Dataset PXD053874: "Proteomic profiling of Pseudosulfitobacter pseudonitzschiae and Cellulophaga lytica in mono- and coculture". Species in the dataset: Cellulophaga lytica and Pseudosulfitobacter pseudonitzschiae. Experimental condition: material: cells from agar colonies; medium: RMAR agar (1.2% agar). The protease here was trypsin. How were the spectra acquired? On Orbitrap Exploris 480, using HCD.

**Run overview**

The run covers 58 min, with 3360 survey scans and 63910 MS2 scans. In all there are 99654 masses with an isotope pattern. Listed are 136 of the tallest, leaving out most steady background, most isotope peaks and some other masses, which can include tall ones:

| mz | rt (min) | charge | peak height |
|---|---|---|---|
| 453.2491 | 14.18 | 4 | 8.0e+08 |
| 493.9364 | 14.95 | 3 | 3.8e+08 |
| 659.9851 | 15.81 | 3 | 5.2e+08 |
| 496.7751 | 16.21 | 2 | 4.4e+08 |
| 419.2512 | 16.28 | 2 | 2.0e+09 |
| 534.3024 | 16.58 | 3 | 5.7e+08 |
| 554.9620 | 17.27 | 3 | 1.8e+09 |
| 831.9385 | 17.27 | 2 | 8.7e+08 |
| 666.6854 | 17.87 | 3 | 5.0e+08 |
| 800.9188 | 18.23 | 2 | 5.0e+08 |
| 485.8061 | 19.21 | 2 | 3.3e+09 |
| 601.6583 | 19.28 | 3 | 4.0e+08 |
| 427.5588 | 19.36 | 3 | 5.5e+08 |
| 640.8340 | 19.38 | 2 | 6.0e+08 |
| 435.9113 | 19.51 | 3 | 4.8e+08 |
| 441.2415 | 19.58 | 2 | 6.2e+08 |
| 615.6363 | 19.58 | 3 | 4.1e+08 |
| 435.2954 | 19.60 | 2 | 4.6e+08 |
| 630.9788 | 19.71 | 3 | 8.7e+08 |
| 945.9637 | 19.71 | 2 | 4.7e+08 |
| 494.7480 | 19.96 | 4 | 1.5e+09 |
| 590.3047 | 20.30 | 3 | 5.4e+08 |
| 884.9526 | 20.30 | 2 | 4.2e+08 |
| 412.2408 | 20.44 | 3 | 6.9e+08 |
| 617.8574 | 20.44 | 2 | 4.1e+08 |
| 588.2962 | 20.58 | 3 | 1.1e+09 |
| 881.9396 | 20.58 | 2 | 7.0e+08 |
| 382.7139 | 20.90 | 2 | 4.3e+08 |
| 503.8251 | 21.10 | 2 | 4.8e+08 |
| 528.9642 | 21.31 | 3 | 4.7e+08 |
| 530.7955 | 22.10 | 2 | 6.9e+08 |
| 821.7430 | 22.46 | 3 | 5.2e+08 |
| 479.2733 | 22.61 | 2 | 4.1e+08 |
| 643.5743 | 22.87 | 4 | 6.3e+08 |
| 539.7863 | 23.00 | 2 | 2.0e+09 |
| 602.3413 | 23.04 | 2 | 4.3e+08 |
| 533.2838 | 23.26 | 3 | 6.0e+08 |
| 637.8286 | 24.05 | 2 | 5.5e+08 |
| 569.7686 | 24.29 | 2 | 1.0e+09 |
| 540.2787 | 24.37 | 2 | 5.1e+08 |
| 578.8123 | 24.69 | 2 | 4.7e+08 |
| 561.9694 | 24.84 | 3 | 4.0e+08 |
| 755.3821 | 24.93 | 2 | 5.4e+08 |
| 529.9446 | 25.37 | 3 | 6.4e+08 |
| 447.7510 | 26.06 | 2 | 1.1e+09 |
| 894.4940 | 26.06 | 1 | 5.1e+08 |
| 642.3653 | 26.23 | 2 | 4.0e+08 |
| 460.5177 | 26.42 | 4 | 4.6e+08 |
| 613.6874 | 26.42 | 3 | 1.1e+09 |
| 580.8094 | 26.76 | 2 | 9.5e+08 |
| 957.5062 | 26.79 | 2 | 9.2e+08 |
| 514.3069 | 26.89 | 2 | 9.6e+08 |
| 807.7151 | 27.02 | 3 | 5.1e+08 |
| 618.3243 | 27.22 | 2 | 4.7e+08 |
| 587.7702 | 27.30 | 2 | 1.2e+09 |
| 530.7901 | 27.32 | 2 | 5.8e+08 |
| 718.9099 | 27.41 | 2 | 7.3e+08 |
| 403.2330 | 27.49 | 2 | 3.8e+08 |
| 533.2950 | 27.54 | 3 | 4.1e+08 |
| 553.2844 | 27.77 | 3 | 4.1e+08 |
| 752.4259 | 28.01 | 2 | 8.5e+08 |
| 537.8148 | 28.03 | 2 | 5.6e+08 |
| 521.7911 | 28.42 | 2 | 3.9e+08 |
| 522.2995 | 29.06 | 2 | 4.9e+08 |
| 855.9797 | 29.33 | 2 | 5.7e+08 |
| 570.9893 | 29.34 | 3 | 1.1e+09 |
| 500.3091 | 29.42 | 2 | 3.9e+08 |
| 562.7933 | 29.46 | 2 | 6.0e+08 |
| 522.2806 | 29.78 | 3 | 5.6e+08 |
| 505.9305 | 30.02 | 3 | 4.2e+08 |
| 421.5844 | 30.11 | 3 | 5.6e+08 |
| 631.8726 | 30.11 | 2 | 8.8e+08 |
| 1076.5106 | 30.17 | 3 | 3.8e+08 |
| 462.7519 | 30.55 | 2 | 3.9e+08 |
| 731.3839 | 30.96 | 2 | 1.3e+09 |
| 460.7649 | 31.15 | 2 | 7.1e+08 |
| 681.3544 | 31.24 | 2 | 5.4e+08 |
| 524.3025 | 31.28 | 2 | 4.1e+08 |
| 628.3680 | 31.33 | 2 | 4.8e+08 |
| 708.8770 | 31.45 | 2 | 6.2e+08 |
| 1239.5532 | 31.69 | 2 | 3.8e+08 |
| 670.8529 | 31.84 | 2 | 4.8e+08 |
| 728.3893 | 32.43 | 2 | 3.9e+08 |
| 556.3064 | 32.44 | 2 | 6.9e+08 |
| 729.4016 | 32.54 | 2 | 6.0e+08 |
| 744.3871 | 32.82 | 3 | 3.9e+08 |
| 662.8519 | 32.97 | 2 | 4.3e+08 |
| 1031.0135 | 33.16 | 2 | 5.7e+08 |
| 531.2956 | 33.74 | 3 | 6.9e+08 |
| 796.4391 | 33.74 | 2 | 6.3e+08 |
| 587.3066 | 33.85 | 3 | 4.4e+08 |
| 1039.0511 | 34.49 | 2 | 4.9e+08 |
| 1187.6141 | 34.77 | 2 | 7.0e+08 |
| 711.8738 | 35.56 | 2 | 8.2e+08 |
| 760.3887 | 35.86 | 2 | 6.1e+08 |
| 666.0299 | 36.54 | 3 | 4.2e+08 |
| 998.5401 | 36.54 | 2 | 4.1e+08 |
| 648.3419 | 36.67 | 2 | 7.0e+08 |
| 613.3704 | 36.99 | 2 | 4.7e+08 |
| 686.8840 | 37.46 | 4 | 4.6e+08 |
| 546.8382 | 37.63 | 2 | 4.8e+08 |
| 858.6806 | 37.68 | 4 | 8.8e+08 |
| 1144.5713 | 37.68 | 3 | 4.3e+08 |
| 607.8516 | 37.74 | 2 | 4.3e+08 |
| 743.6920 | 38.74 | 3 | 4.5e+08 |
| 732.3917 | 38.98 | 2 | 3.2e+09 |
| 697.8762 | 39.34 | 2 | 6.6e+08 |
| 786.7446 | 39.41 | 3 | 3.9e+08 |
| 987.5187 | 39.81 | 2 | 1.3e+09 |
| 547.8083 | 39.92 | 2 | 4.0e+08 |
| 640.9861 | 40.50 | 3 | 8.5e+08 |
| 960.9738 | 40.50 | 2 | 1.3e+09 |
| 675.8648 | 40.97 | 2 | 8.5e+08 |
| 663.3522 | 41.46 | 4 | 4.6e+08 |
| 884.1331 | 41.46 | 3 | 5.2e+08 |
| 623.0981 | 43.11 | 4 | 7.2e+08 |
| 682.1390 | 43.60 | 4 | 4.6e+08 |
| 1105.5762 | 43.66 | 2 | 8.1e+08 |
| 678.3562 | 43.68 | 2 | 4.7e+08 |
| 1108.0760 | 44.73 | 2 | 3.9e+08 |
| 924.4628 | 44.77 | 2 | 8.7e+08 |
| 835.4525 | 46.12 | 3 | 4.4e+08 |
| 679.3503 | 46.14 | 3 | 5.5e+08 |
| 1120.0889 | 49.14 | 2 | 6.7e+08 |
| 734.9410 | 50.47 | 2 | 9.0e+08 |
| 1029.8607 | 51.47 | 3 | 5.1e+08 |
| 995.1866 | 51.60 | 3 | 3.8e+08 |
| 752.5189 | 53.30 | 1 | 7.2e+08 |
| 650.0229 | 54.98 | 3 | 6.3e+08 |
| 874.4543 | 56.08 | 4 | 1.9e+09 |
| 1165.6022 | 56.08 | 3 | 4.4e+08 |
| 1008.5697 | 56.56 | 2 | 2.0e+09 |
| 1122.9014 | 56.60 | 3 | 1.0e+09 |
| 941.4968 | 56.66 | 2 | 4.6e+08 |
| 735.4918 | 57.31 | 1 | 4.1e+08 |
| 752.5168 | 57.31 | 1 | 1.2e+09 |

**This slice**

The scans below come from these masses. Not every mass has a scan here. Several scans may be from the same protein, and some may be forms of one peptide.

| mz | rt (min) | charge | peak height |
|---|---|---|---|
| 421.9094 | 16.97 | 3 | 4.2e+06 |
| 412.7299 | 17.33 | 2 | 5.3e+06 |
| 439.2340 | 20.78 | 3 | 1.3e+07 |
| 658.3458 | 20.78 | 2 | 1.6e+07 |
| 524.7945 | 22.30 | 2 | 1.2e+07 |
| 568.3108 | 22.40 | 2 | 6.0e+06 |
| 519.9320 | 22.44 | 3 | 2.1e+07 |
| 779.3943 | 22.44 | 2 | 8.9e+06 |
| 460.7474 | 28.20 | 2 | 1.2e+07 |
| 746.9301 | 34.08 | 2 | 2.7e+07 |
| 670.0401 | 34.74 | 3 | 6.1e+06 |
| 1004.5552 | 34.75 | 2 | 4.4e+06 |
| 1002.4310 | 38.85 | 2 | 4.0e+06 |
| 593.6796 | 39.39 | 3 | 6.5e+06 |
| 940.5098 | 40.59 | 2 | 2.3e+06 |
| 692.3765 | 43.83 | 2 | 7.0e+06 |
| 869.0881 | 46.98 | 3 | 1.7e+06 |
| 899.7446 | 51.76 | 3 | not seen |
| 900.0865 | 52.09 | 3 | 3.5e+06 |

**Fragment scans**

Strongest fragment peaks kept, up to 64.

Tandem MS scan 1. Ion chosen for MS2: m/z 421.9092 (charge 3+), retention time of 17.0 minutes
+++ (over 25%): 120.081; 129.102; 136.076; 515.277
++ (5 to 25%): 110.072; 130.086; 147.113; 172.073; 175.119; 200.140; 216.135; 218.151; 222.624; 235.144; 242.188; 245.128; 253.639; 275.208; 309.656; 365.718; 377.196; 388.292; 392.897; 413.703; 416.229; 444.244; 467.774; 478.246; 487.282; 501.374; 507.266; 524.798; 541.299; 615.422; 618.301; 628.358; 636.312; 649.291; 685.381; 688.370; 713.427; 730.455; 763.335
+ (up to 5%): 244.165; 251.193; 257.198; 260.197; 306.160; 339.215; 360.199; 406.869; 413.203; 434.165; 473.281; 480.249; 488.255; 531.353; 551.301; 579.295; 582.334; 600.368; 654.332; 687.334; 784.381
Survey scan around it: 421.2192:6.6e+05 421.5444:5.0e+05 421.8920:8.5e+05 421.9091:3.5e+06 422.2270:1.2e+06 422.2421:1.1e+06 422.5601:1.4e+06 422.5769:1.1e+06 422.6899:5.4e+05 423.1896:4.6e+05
Leading candidate: SKNGFDNLIKK
Confidence: 0.99
Assigned peaks:
- 129.102: y1-18
- 120.081: imm(F)
- 147.113: y1
- 388.292: y3
- 130.086: y1-17
- 275.208: y2
- 730.455: y6
- 524.798: y9^2
- 216.135: b2
- 649.291: b6
- 467.774: y8^2
- 615.422: y5
- 763.335: b7
- 501.374: y4
- 713.427: y6-17
- 392.897: y10^3
- 416.229: parent-17^3
- 251.193: y4^2
- 257.198: y2-18
- 434.165: internal-NGFD

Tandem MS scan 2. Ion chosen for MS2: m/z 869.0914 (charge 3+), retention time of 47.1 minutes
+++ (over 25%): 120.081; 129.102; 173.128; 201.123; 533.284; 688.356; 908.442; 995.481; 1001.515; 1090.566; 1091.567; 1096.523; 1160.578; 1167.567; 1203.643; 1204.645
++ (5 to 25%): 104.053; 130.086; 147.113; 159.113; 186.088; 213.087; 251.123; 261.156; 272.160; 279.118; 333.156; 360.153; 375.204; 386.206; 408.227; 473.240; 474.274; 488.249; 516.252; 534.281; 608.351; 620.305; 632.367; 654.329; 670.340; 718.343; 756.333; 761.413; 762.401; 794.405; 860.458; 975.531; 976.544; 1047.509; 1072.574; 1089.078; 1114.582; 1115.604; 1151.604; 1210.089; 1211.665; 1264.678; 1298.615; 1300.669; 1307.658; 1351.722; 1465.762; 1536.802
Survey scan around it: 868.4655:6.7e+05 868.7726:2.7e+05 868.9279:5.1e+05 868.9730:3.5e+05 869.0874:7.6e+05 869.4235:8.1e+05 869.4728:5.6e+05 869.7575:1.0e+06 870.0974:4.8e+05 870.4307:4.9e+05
Leading candidate: TKEETVPDFIFMATSNGESIFNK
Confidence: 0.99
Assigned peaks:
- 120.081: imm(F)
- 129.102: y1-18
- 1096.523: y10
- 1167.567: y11
- 1160.578: b10
- 688.356: b6
- 908.442: y8
- 995.481: y9
- 1047.509: b9
- 408.227: y3
- 794.405: y7
- 261.156: y2
- 670.340: b6-18
- 147.113: y1
- 1307.658: b11
- 360.153: internal-TSNG
- 620.305: internal-PDFIF
- 104.053: imm(M)
- 1298.615: y12
- 473.240: internal-PDFI
- 375.204: internal-IFN
- 608.351: y5
- 130.086: y1-17
- 654.329: b11^2
Apparently also in the isolation window: SIANFIDTLEVSDAIK/2 at m/z 868.46, with b2 201.123, b3 272.160, b4 386.206, y6 632.367, y10 1090.566, y11 1203.643

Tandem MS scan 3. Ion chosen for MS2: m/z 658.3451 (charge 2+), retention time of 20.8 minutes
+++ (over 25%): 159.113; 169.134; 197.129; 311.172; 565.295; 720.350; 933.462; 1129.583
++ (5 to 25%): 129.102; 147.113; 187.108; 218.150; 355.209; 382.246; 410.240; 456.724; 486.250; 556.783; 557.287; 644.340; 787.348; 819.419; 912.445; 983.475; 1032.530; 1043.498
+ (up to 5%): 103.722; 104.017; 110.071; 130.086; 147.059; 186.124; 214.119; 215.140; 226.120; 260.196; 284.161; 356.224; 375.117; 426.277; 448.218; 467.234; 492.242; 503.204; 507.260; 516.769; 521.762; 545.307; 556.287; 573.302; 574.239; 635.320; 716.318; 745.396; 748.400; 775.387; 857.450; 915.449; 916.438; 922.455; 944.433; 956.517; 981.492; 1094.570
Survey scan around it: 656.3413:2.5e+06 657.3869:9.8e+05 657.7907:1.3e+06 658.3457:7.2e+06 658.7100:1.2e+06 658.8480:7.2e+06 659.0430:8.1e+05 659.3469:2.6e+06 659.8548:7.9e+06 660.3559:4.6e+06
Leading candidate: SVPVNVYAMHAK
Confidence: 0.99
Assigned peaks:
- 933.462: y8
- 565.295: y10^2
- 720.350: y6
- 169.134: internal-VP-28
- 159.113: a2
- 1129.583: y10
- 197.129: internal-VP
- 311.172: internal-PVN
- 1032.530: y9
- 819.419: y7
- 557.287: y5
- 410.240: internal-VPVN
- 129.102: y1-18
- 355.209: y3
- 187.108: b2
- 486.250: y4
- 147.113: y1
- 556.783: y10-17^2
- 218.150: y2
- 644.340: internal-PVNVYA
- 916.438: y8-17
- 110.071: imm(H)
- 186.124: internal-VN-28
- 284.161: b3
- 467.234: y8^2
- 214.119: internal-VN
- 516.769: y9^2
- 573.302: internal-PVNVY
- 130.086: y1-17
- 503.204: internal-YAMH
- 448.218: internal-NVYA

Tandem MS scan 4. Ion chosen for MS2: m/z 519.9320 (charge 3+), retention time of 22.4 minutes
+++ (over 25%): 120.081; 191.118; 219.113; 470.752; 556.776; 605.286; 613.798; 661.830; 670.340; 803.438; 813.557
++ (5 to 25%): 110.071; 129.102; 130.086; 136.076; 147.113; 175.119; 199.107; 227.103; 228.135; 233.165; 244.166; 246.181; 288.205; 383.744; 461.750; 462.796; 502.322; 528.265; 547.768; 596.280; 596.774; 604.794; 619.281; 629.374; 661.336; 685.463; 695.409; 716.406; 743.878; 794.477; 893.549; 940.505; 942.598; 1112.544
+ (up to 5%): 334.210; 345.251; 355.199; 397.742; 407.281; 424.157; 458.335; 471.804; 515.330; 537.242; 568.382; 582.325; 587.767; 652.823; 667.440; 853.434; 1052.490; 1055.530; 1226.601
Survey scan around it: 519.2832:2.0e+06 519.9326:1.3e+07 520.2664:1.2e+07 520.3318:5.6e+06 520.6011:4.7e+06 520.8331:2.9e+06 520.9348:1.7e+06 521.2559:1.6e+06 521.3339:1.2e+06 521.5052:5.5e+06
Leading candidate: AFINGDHSSNNILR
Confidence: 0.99
Assigned peaks:
- 613.798: y11^2
- 670.340: y12^2
- 191.118: a2
- 120.081: imm(F)
- 803.438: y7
- 605.286: y11-17^2
- 219.113: b2
- 470.752: y8^2
- 556.776: y10^2
- 661.830: y12-17^2
- 716.406: y6
- 661.336: y12-18^2
- 940.505: y8
- 604.794: y11-18^2
- 743.878: y13^2
- 110.071: imm(H)
- 175.119: y1
- 1112.544: y10
- 629.374: y5
- 461.750: y8-18^2
- 288.205: y2
- 547.768: y10-18^2
- 528.265: y9^2
- 228.135: internal-IN
- 515.330: y4
- 424.157: internal-NGDH
- 1055.530: y9

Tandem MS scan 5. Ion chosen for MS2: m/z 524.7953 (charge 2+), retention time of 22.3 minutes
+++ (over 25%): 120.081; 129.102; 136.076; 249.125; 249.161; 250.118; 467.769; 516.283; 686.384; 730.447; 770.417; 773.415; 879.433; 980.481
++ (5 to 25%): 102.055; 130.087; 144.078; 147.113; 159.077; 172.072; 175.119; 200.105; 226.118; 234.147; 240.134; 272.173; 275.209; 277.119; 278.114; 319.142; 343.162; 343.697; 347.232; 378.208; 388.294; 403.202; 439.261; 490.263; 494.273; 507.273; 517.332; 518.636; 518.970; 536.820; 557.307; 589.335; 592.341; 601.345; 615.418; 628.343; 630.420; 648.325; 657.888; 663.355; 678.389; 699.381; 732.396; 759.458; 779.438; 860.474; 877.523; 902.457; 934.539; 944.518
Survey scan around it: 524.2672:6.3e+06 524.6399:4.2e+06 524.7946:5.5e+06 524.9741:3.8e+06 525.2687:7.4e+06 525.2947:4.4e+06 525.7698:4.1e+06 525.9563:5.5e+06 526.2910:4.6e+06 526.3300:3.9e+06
Relative to scan 1, this peptide measures about 215.13 Da lighter. Recurring here: scan 1's y1, y2, y3, y5, y6 and y8^2.
Leading candidate: NGFDNLIKK
Confidence: 0.99
Assigned peaks:
- 129.102: y1-18
- 120.081: imm(F)
- 516.283: parent-17^2
- 730.447: y6
- 467.769: y8^2
- 934.539: y8
- 172.072: b2
- 147.113: y1
- 275.209: y2
- 877.523: y7
- 615.418: y5
- 130.087: y1-17
- 439.261: y7^2
- 860.474: y7-17
- 144.078: a2
- 319.142: b3
- 388.294: y3
- 343.162: internal-DNL
Apparently also in the isolation window: EKIEANKELGLLSK/3 at m/z 524.64, with y2 234.147, y3 347.232, y5 517.332, y6 630.420, y7 759.458

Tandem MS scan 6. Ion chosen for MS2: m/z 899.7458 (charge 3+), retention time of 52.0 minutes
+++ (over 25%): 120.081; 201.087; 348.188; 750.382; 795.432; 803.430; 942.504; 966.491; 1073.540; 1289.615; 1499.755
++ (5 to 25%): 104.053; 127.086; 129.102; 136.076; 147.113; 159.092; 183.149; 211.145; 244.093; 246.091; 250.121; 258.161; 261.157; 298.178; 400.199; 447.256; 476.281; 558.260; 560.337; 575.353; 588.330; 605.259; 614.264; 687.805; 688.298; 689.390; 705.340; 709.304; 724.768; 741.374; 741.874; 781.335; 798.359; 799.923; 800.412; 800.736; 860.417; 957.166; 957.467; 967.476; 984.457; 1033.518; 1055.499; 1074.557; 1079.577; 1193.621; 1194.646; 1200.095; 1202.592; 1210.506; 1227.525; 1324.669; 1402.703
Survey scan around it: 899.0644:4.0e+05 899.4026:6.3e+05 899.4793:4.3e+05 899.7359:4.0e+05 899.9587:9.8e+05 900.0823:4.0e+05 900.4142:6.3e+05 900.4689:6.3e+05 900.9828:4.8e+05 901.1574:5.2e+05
Leading candidate: (pyro)-QNFEAHAWAGDFM(ox)NLYNELVSNK
Confidence: 0.98
Assigned peaks:
- 966.491: y8
- 120.081: imm(F)
- 348.188: y3
- 803.430: y7
- 1193.621: y10
- 129.102: y1-18
- 1079.577: y9
- 1210.506: b11
- 147.113: y1
- 136.076: imm(Y)
- 781.335: b7
- 560.337: y5
- 447.256: y4
- 159.092: imm(W)
- 689.390: y6
- 104.053: imm(M)
- 261.157: y2
- 244.093: internal-AGD
Apparently also in the isolation window: AEVPLSEMFGYVTSLR/2 at m/z 899.96, with b2 201.087, y4 476.281, y5 575.353, y8 942.504, y10 1202.592, y12 1402.703, y13 1499.755

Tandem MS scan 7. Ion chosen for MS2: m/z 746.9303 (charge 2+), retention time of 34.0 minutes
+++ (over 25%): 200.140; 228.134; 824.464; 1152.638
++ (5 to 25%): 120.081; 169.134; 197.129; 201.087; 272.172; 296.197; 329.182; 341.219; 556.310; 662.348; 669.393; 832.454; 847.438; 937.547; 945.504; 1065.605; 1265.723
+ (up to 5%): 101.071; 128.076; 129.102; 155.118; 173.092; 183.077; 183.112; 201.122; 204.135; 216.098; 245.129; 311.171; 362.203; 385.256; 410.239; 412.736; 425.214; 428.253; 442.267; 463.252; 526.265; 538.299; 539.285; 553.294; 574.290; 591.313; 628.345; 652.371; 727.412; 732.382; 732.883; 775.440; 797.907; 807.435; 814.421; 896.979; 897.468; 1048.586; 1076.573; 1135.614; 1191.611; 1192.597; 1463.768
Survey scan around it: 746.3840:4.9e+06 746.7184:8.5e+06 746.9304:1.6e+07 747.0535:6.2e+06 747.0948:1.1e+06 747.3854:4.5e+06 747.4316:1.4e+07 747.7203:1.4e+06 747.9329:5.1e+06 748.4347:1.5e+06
Leading candidate: NIISQIPVNELPR
Confidence: 0.99
Assigned peaks:
- 824.464: y7
- 1152.638: y10
- 200.140: a2
- 228.134: b2
- 1265.723: y11
- 937.547: y8
- 341.219: b3
- 1065.605: y9
- 169.134: internal-PV-28
- 329.182: internal-ISQ
- 197.129: internal-PV
- 556.310: b5
- 669.393: b6
- 272.172: y2
- 538.299: b5-18
- 311.171: internal-PVN
- 385.256: y3
- 216.098: internal-SQ
- 428.253: b4
- 101.071: imm(Q)
- 628.345: y5
- 539.285: b5-17
- 201.122: internal-IS
- 1135.614: y10-17
- 412.736: y7^2
- 442.267: internal-IISQ
- 410.239: b4-18
- 807.435: y7-17
- 183.112: internal-IS-18
- 1048.586: y9-17
- 652.371: b6-17
- 727.412: y6
Apparently also in the isolation window: EAFPVVMSGKDMIGIAQTGTGK/3 at m/z 746.38, with b2 201.087, y2 204.135, y4 362.203, y5 463.252, y6 591.313, y7 662.348, y9 832.454, y11 1076.573, y12 1191.611

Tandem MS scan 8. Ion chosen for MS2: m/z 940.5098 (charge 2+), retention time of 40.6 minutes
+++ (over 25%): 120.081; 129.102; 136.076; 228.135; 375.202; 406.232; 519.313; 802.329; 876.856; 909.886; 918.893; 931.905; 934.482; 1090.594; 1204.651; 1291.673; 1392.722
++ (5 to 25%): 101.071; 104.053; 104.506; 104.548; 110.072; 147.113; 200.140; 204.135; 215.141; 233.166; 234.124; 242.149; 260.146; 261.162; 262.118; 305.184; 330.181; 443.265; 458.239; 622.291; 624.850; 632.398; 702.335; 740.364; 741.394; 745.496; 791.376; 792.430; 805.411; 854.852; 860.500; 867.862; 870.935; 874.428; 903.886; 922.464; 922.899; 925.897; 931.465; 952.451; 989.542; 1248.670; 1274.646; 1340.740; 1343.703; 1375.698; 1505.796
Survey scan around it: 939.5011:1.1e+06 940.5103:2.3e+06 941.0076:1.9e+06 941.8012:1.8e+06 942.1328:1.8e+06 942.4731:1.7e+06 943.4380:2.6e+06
Leading candidate: INFLTSNTEDLLITTGK
Confidence: 0.99
Assigned peaks:
- 375.202: b3
- 228.135: b2
- 1392.722: y13
- 406.232: y4
- 1291.673: y12
- 129.102: y1-18
- 120.081: imm(F)
- 519.313: y5
- 1204.651: y11
- 1090.594: y10
- 1505.796: y14
- 1375.698: y13-17
- 989.542: y9
- 147.113: y1
- 632.398: y6
- 1274.646: y12-17
- 305.184: y3
- 874.428: b8-17
- 745.496: y7
- 215.141: internal-LT
- 262.118: internal-NF
- 1343.703: b12-18
- 233.166: internal-FL-28
- 261.162: internal-FL
- 860.500: y8
- 200.140: a2
- 234.124: internal-NF-28
- 204.135: y2

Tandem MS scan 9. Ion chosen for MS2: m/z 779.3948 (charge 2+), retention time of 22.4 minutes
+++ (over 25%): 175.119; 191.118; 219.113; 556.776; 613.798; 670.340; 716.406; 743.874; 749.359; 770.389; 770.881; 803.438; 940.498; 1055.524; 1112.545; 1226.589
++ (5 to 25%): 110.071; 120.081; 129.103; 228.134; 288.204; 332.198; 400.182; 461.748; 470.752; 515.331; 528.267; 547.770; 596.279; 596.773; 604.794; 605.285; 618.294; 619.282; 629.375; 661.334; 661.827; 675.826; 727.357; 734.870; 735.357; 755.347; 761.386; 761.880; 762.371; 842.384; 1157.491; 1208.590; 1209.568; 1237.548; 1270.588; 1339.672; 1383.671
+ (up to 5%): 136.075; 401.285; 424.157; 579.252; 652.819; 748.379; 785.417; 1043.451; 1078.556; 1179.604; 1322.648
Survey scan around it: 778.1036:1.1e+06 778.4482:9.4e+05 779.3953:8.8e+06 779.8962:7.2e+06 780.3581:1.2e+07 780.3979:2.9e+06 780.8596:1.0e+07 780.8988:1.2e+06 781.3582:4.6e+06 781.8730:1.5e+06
Same neutral mass as scan 4, at another charge and at about the same time. Shared peaks include that scan's y8^2, y9, y9^2, y10, y10^2, y11^2, y12^2 and y13^2.
Leading candidate: AFINGDHSSNNILR
Confidence: 0.99
Assigned peaks:
- 670.340: y12^2
- 613.798: y11^2
- 1226.589: y11
- 770.881: parent-17^2
- 803.438: y7
- 940.498: y8
- 219.113: b2
- 1112.545: y10
- 770.389: parent-18^2
- 191.118: a2
- 743.874: y13^2
- 716.406: y6
- 175.119: y1
- 556.776: y10^2
- 1055.524: y9
- 470.752: y8^2
- 605.285: y11-17^2
- 1339.672: y12
- 120.081: imm(F)
- 661.827: y12-17^2
- 332.198: b3
- 755.347: b7
- 661.334: y12-18^2
- 1209.568: y11-17
- 727.357: a7
- 288.204: y2
- 842.384: b8
- 604.794: y11-18^2
- 629.375: y5
- 1270.588: b12
- 1383.671: b13
- 1157.491: b11
- 528.267: y9^2
- 228.134: internal-IN
- 400.182: internal-INGD
- 515.331: y4
- 110.071: imm(H)
- 547.770: y10-18^2
- 735.357: y13-17^2
- 618.294: b6
- 461.748: y8-18^2
- 734.870: y13-18^2
- 1043.451: b10
- 579.252: b11^2
- 401.285: y3
- 424.157: internal-NGDH
- 1322.648: y12-17

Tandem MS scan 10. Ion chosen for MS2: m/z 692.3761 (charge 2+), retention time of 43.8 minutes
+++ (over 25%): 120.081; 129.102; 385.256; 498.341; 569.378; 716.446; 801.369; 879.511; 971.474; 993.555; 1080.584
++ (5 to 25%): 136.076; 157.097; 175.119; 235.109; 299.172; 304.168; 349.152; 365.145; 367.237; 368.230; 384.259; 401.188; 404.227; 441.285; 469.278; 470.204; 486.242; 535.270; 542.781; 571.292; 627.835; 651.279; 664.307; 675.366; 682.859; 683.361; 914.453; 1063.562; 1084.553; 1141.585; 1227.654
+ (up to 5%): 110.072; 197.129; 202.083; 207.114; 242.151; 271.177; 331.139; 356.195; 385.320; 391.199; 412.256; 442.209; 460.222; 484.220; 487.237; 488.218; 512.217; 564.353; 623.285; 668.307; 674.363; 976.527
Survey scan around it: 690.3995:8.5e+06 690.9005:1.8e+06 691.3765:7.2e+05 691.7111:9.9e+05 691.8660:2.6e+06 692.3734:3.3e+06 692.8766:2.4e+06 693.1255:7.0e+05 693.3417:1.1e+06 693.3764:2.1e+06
Leading candidate: GVFSNYFAIPLR
Confidence: 0.99
Assigned peaks:
- 385.256: y3
- 716.446: y6
- 120.081: imm(F)
- 1080.584: y9
- 569.378: y5
- 879.511: y7
- 993.555: y8
- 498.341: y4
- 129.102: a2
- 1227.654: y10
- 175.119: y1
- 368.230: y3-17
- 157.097: b2
- 304.168: b3
- 235.109: internal-FS
- 349.152: internal-FSN
- 1063.562: y9-17
- 651.279: b6-17
- 136.076: imm(Y)
- 365.145: internal-SNY
- 271.177: y2-17
- 668.307: b6
- 488.218: b5-17
- 976.527: y8-17
- 207.114: internal-FS-28
- 512.217: internal-FSNY
- 202.083: internal-SN
- 331.139: internal-FSN-18
- 391.199: b4

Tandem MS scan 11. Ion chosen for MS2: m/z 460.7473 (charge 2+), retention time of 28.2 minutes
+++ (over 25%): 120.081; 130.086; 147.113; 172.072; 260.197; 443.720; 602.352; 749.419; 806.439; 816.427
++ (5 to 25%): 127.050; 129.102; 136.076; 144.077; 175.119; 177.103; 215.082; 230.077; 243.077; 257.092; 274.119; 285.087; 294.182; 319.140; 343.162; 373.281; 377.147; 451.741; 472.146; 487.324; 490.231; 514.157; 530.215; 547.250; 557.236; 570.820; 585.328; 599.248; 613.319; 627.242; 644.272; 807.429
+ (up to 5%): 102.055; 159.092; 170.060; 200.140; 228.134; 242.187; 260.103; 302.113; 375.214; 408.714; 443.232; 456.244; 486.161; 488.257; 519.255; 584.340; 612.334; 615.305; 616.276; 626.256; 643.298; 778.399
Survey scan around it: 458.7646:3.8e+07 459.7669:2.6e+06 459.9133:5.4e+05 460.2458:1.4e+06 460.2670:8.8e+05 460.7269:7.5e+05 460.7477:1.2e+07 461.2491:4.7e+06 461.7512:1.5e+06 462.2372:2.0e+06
Relative to scan 5, the neutral mass is about 128.10 Da lighter. The peaks in common include scan 5's b2, b3 and y1. Moved by the same mass, divided by the ion's charge: that scan's y3 to 260.197 (y2 here), y5 to 487.324 (y4 here), y6 to 602.352 (y5 here), y7 to 749.419 (y6 here), y7^2 to 375.214 (y6^2 here).
Leading candidate: NGFDNLIK
Confidence: 0.99
Assigned peaks:
- 602.352: y5
- 147.113: y1
- 120.081: imm(F)
- 806.439: y7
- 749.419: y6
- 260.197: y2
- 130.086: y1-17
- 172.072: b2
- 487.324: y4
- 129.102: y1-18
- 343.162: internal-DNL
- 144.077: a2
- 230.077: internal-DN
- 373.281: y3
- 585.328: y5-17
- 451.741: parent-18^2
- 490.231: internal-FDNL
- 319.140: b3
- 377.147: internal-FDN
- 644.272: b6-17
- 584.340: y5-18
- 302.113: b3-17
- 228.134: internal-NL
- 375.214: y6^2
- 456.244: internal-DNLI
- 200.140: internal-NL-28
- 242.187: y2-18

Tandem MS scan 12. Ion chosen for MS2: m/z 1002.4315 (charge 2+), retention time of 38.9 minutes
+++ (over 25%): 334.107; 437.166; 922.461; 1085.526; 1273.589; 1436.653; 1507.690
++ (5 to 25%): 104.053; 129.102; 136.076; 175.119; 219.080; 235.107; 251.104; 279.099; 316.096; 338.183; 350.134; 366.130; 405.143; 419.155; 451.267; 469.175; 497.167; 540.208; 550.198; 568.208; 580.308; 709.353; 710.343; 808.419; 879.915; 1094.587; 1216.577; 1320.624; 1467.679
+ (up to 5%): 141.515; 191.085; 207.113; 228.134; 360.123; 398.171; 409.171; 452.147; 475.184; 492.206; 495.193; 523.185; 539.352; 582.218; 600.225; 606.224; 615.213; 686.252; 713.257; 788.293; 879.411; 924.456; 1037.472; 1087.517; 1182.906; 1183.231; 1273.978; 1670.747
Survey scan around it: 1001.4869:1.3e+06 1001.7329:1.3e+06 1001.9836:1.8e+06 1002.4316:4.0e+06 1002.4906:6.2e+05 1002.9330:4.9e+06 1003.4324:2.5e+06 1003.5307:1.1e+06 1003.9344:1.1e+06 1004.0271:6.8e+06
Leading candidate: MSDYAYGMYNVEELYR
Confidence: 0.99
Assigned peaks:
- 1273.589: y10
- 1436.653: y11
- 1085.526: y8
- 334.107: b3
- 922.461: y7
- 1507.690: y12
- 437.166: internal-SDYA
- 1216.577: y9
- 469.175: a4
- 709.353: y5
- 136.076: imm(Y)
- 366.130: internal-SDY
- 568.208: b5
- 104.053: imm(M)
- 316.096: b3-18
- 350.134: internal-DYA
- 580.308: y4
- 451.267: y3
- 497.167: b4
- 808.419: y6
- 175.119: y1
- 279.099: internal-DY
- 338.183: y2
- 219.080: b2
- 251.104: internal-DY-28
- 550.198: b5-18
- 235.107: internal-YA
- 191.085: a2
- 788.293: b7
- 207.113: internal-YA-28
- 713.257: b6-18
- 1670.747: y13
- 398.171: internal-YAY

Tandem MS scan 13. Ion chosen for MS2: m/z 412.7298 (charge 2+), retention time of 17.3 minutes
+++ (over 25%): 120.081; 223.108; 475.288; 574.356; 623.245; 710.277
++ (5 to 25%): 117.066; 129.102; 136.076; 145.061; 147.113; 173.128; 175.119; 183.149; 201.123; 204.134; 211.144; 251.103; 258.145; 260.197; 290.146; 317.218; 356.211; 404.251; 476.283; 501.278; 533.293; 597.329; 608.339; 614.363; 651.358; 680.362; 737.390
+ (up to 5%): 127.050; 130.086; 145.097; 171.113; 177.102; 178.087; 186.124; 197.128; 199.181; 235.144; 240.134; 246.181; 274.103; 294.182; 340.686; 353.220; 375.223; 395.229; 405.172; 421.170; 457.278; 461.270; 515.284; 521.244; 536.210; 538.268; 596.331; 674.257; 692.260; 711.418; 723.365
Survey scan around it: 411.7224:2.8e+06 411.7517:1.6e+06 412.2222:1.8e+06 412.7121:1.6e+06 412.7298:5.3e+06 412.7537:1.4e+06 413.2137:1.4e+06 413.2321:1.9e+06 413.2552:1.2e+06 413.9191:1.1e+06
Leading candidate: SYVASLGK
Confidence: 0.99
Assigned peaks:
- 223.108: a2
- 574.356: y6
- 475.288: y5
- 251.103: b2
- 136.076: imm(Y)
- 204.134: y2
- 404.251: y4
- 147.113: y1
- 173.128: internal-SL-28
- 129.102: y1-18
- 317.218: y3
- 201.123: internal-SL
- 258.145: internal-VAS
- 130.086: y1-17
- 240.134: internal-VAS-18
- 186.124: y2-18
- 457.278: y5-18
- 171.113: internal-VA

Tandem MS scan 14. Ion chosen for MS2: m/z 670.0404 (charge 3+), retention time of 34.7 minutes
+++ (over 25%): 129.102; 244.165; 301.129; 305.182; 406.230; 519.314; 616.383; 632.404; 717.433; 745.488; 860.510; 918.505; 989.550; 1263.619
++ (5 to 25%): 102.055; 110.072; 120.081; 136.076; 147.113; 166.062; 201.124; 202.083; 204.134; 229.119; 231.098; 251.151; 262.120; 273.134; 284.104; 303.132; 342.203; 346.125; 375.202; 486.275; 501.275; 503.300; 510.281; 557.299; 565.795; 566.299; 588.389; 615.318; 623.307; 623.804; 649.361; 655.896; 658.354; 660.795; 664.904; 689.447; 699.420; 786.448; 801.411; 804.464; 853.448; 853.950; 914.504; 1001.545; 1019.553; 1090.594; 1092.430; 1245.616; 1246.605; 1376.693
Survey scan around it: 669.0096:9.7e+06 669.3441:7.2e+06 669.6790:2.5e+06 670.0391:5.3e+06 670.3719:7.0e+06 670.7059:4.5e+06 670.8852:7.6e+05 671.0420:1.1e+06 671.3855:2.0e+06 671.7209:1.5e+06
Compared with scan 8, the neutral mass is about 128.09 Da heavier. The peaks in common include that scan's y3, y4, y5, y6, y7, y8, y9 and y10. Moved by the same mass: that scan's b3 to 503.300 (b4 here).
Leading candidate: KINFLTSNTEDLLITTGK
Confidence: 0.99
Assigned peaks:
- 519.314: y5
- 860.510: y8
- 406.230: y4
- 632.404: y6
- 129.102: y1-18
- 989.550: y9
- 616.383: b5
- 305.182: y3
- 1263.619: b11
- 918.505: b8
- 745.488: y7
- 717.433: b6
- 204.134: y2
- 510.281: b9^2
- 503.300: b4
- 804.464: b7
- 102.055: imm(E)
- 623.804: b11-17^2
- 1090.594: y10
- 147.113: y1
- 375.202: internal-INF
- 699.420: b6-18
- 501.275: b9-18^2
- 786.448: b7-18
- 1019.553: b9
- 623.307: b11-18^2
- 303.132: internal-TSN
- 1001.545: b9-18
- 342.203: internal-DLL
- 1246.605: b11-17
- 588.389: a5
- 1376.693: b12
- 566.299: b10-18^2 isotope
- 120.081: imm(F)
- 565.795: b10-18^2
- 201.124: internal-DL-28
- 486.275: b4-17
- 346.125: internal-TED
- 202.083: internal-SN
- 231.098: internal-TE
- 262.120: internal-NF
- 229.119: internal-DL
- 1245.616: b11-18

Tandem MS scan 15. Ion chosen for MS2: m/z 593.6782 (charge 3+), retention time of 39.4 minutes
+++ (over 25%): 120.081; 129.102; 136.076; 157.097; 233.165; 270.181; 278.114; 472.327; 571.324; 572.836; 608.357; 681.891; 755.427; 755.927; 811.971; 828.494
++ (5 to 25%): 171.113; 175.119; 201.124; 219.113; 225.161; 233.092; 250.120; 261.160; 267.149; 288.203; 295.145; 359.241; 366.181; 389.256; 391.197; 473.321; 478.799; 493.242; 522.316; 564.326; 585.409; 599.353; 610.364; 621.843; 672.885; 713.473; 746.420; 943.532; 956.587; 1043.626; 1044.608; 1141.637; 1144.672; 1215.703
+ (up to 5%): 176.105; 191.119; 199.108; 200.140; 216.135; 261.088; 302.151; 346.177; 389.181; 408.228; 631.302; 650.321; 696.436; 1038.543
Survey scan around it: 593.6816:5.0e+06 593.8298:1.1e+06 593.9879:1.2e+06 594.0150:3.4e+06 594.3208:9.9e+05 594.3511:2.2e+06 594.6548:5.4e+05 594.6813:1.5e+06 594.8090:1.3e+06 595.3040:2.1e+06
Leading candidate: GVLFFATSKDQLLAIR
Confidence: 0.99
Assigned peaks:
- 681.891: y12^2
- 129.102: a2
- 608.357: y11^2
- 755.927: y13^2 isotope
- 120.081: imm(F)
- 755.427: y13^2
- 270.181: b3
- 828.494: y7
- 572.836: y10^2
- 811.971: y14^2
- 233.165: internal-LF-28
- 472.327: y4
- 157.097: b2
- 359.241: y3
- 261.160: internal-LF
- 1043.626: y9
- 522.316: y9^2
- 713.473: y6
- 585.409: y5
- 599.353: y11-18^2
- 956.587: y8
- 267.149: internal-FF-28
- 1144.672: y10
- 478.799: y8^2
- 175.119: y1
- 672.885: y12-18^2
- 1215.703: y11
- 295.145: internal-FF
- 746.420: b14^2
- 366.181: internal-FFA
- 564.326: b5
- 288.203: y2
- 219.113: internal-FA
- 216.135: internal-SK
- 408.228: internal-LFF
- 696.436: y6-17
- 191.119: internal-FA-28
Apparently also in the isolation window: YNLFTPTSFVHVLNK/3 at m/z 593.99, with b2 278.114, b3 391.197, y5 610.364, y8 943.532, y10 1141.637

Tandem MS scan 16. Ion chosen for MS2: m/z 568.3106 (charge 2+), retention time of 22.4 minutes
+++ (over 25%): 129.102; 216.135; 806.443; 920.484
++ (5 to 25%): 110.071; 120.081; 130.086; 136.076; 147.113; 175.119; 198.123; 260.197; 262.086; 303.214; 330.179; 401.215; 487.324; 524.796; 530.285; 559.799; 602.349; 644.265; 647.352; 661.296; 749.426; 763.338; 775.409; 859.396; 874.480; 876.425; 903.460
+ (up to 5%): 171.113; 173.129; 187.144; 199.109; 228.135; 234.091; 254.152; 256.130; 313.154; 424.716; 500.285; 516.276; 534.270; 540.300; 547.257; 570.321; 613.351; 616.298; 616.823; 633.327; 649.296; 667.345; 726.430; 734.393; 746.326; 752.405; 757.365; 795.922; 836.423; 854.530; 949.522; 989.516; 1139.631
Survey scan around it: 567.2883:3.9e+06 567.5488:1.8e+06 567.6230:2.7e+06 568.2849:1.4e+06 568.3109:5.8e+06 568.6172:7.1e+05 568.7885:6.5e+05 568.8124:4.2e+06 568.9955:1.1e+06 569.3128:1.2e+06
Compared with scan 1, this peptide measures about 128.10 Da lighter. Recurring here: that scan's b2, b6, b7 and y1. Shifted by that mass: scan 1's y3 to 260.197 (y2 here), y5 to 487.324 (y4 here), y6 to 602.349 (y5 here).
Leading candidate: SKNGFDNLIK
Confidence: 0.99
Assigned peaks:
- 129.102: y1-18
- 920.484: y8
- 806.443: y7
- 216.135: b2
- 147.113: y1
- 130.086: y1-17
- 559.799: parent-17^2
- 903.460: y8-17
- 876.425: b8
- 260.197: y2
- 487.324: y4
- 602.349: y5
- 330.179: b3
- 524.796: y9^2
- 763.338: b7
- 749.426: y6
- 198.123: b2-18
- 120.081: imm(F)
- 859.396: b8-17
- 989.516: b9
- 516.276: y9-17^2
- 534.270: b5
- 199.109: b2-17
- 649.296: b6
- 313.154: b3-17
- 228.135: internal-NL

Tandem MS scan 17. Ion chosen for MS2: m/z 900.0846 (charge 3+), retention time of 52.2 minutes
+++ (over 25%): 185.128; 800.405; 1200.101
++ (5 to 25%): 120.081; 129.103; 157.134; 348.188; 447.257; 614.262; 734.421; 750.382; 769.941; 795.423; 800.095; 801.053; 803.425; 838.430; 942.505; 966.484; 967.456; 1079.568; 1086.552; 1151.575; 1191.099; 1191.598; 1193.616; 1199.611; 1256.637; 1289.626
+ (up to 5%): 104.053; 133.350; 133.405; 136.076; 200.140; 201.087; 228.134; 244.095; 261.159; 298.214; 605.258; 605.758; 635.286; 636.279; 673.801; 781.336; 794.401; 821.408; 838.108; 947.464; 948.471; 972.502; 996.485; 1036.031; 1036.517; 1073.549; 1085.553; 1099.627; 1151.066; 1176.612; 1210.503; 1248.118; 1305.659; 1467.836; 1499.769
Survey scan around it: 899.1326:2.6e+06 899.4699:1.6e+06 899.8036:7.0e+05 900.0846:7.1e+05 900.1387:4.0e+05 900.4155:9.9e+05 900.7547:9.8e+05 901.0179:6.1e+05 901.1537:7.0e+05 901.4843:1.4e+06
Against scan 6, the neutral mass is about 1.02 Da heavier. The peaks in common include that scan's y2, y3, y4, y7, y8, y9 and y10.
Leading candidate: QNFEAHAWAGDFMNLYNELVSNK
Confidence: 0.90
Assigned peaks:
- 966.484: y8
- 348.188: y3
- 120.081: imm(F)
- 803.425: y7
- 1193.616: y10
- 1079.568: y9
- 129.103: y1-18
- 447.257: y4
- 614.262: b11^2
- 605.758: b11-17^2
- 261.159: y2
- 136.076: imm(Y)
- 104.053: imm(M)
- 1210.503: b11-17
- 781.336: b7-17
- 605.258: b11-18^2
- 948.471: y8-18

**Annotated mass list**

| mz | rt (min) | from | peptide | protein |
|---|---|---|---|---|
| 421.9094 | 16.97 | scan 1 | SKNGFDNLIKK | DUF4836 family protein (F0RGR2) |
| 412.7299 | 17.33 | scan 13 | SYVASLGK | DUF4836 family protein (F0RGR2) |
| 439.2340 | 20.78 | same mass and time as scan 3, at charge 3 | SVPVNVYAMHAK | DUF4836 family protein (F0RGR2) |
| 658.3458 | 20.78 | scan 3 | SVPVNVYAMHAK | DUF4836 family protein (F0RGR2) |
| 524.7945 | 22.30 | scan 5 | NGFDNLIKK | DUF4836 family protein (F0RGR2) |
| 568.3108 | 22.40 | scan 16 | SKNGFDNLIK | DUF4836 family protein (F0RGR2) |
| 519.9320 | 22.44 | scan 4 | AFINGDHSSNNILR | DUF4836 family protein (F0RGR2) |
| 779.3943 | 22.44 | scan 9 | AFINGDHSSNNILR | DUF4836 family protein (F0RGR2) |
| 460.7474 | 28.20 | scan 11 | NGFDNLIK | DUF4836 family protein (F0RGR2) |
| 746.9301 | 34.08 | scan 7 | NIISQIPVNELPR | DUF4836 family protein (F0RGR2) |
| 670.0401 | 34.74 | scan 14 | KINFLTSNTEDLLITTGK | DUF4836 family protein (F0RGR2) |
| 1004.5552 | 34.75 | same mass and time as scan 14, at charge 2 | KINFLTSNTEDLLITTGK | DUF4836 family protein (F0RGR2) |
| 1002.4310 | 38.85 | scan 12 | MSDYAYGMYNVEELYR | DUF4836 family protein (F0RGR2) |
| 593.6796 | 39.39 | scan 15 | GVLFFATSKDQLLAIR | DUF4836 family protein (F0RGR2) |
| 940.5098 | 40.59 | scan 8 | INFLTSNTEDLLITTGK | DUF4836 family protein (F0RGR2) |
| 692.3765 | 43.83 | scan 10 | GVFSNYFAIPLR | DUF4836 family protein (F0RGR2) |
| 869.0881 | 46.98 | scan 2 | TKEETVPDFIFMATSNGESIFNK | DUF4836 family protein (F0RGR2) |
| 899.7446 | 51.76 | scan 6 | (pyro)-QNFEAHAWAGDFM(ox)NLYNELVSNK | DUF4836 family protein (F0RGR2) |
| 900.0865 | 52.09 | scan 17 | QNFEAHAWAGDFMNLYNELVSNK | DUF4836 family protein (F0RGR2) |

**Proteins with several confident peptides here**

- Scans 1, 2, 3, 4, 5, 6, 7, 8, 9, 10, 11, 12, 13, 14, 15, 16 and 17: 15 peptides of DUF4836 family protein (Celly_1263, F0RGR2). These scans cover residues 94-116, 268-281, 284-330, 474-496, 521-548, 577-589 and 594-611 of its 646 residues.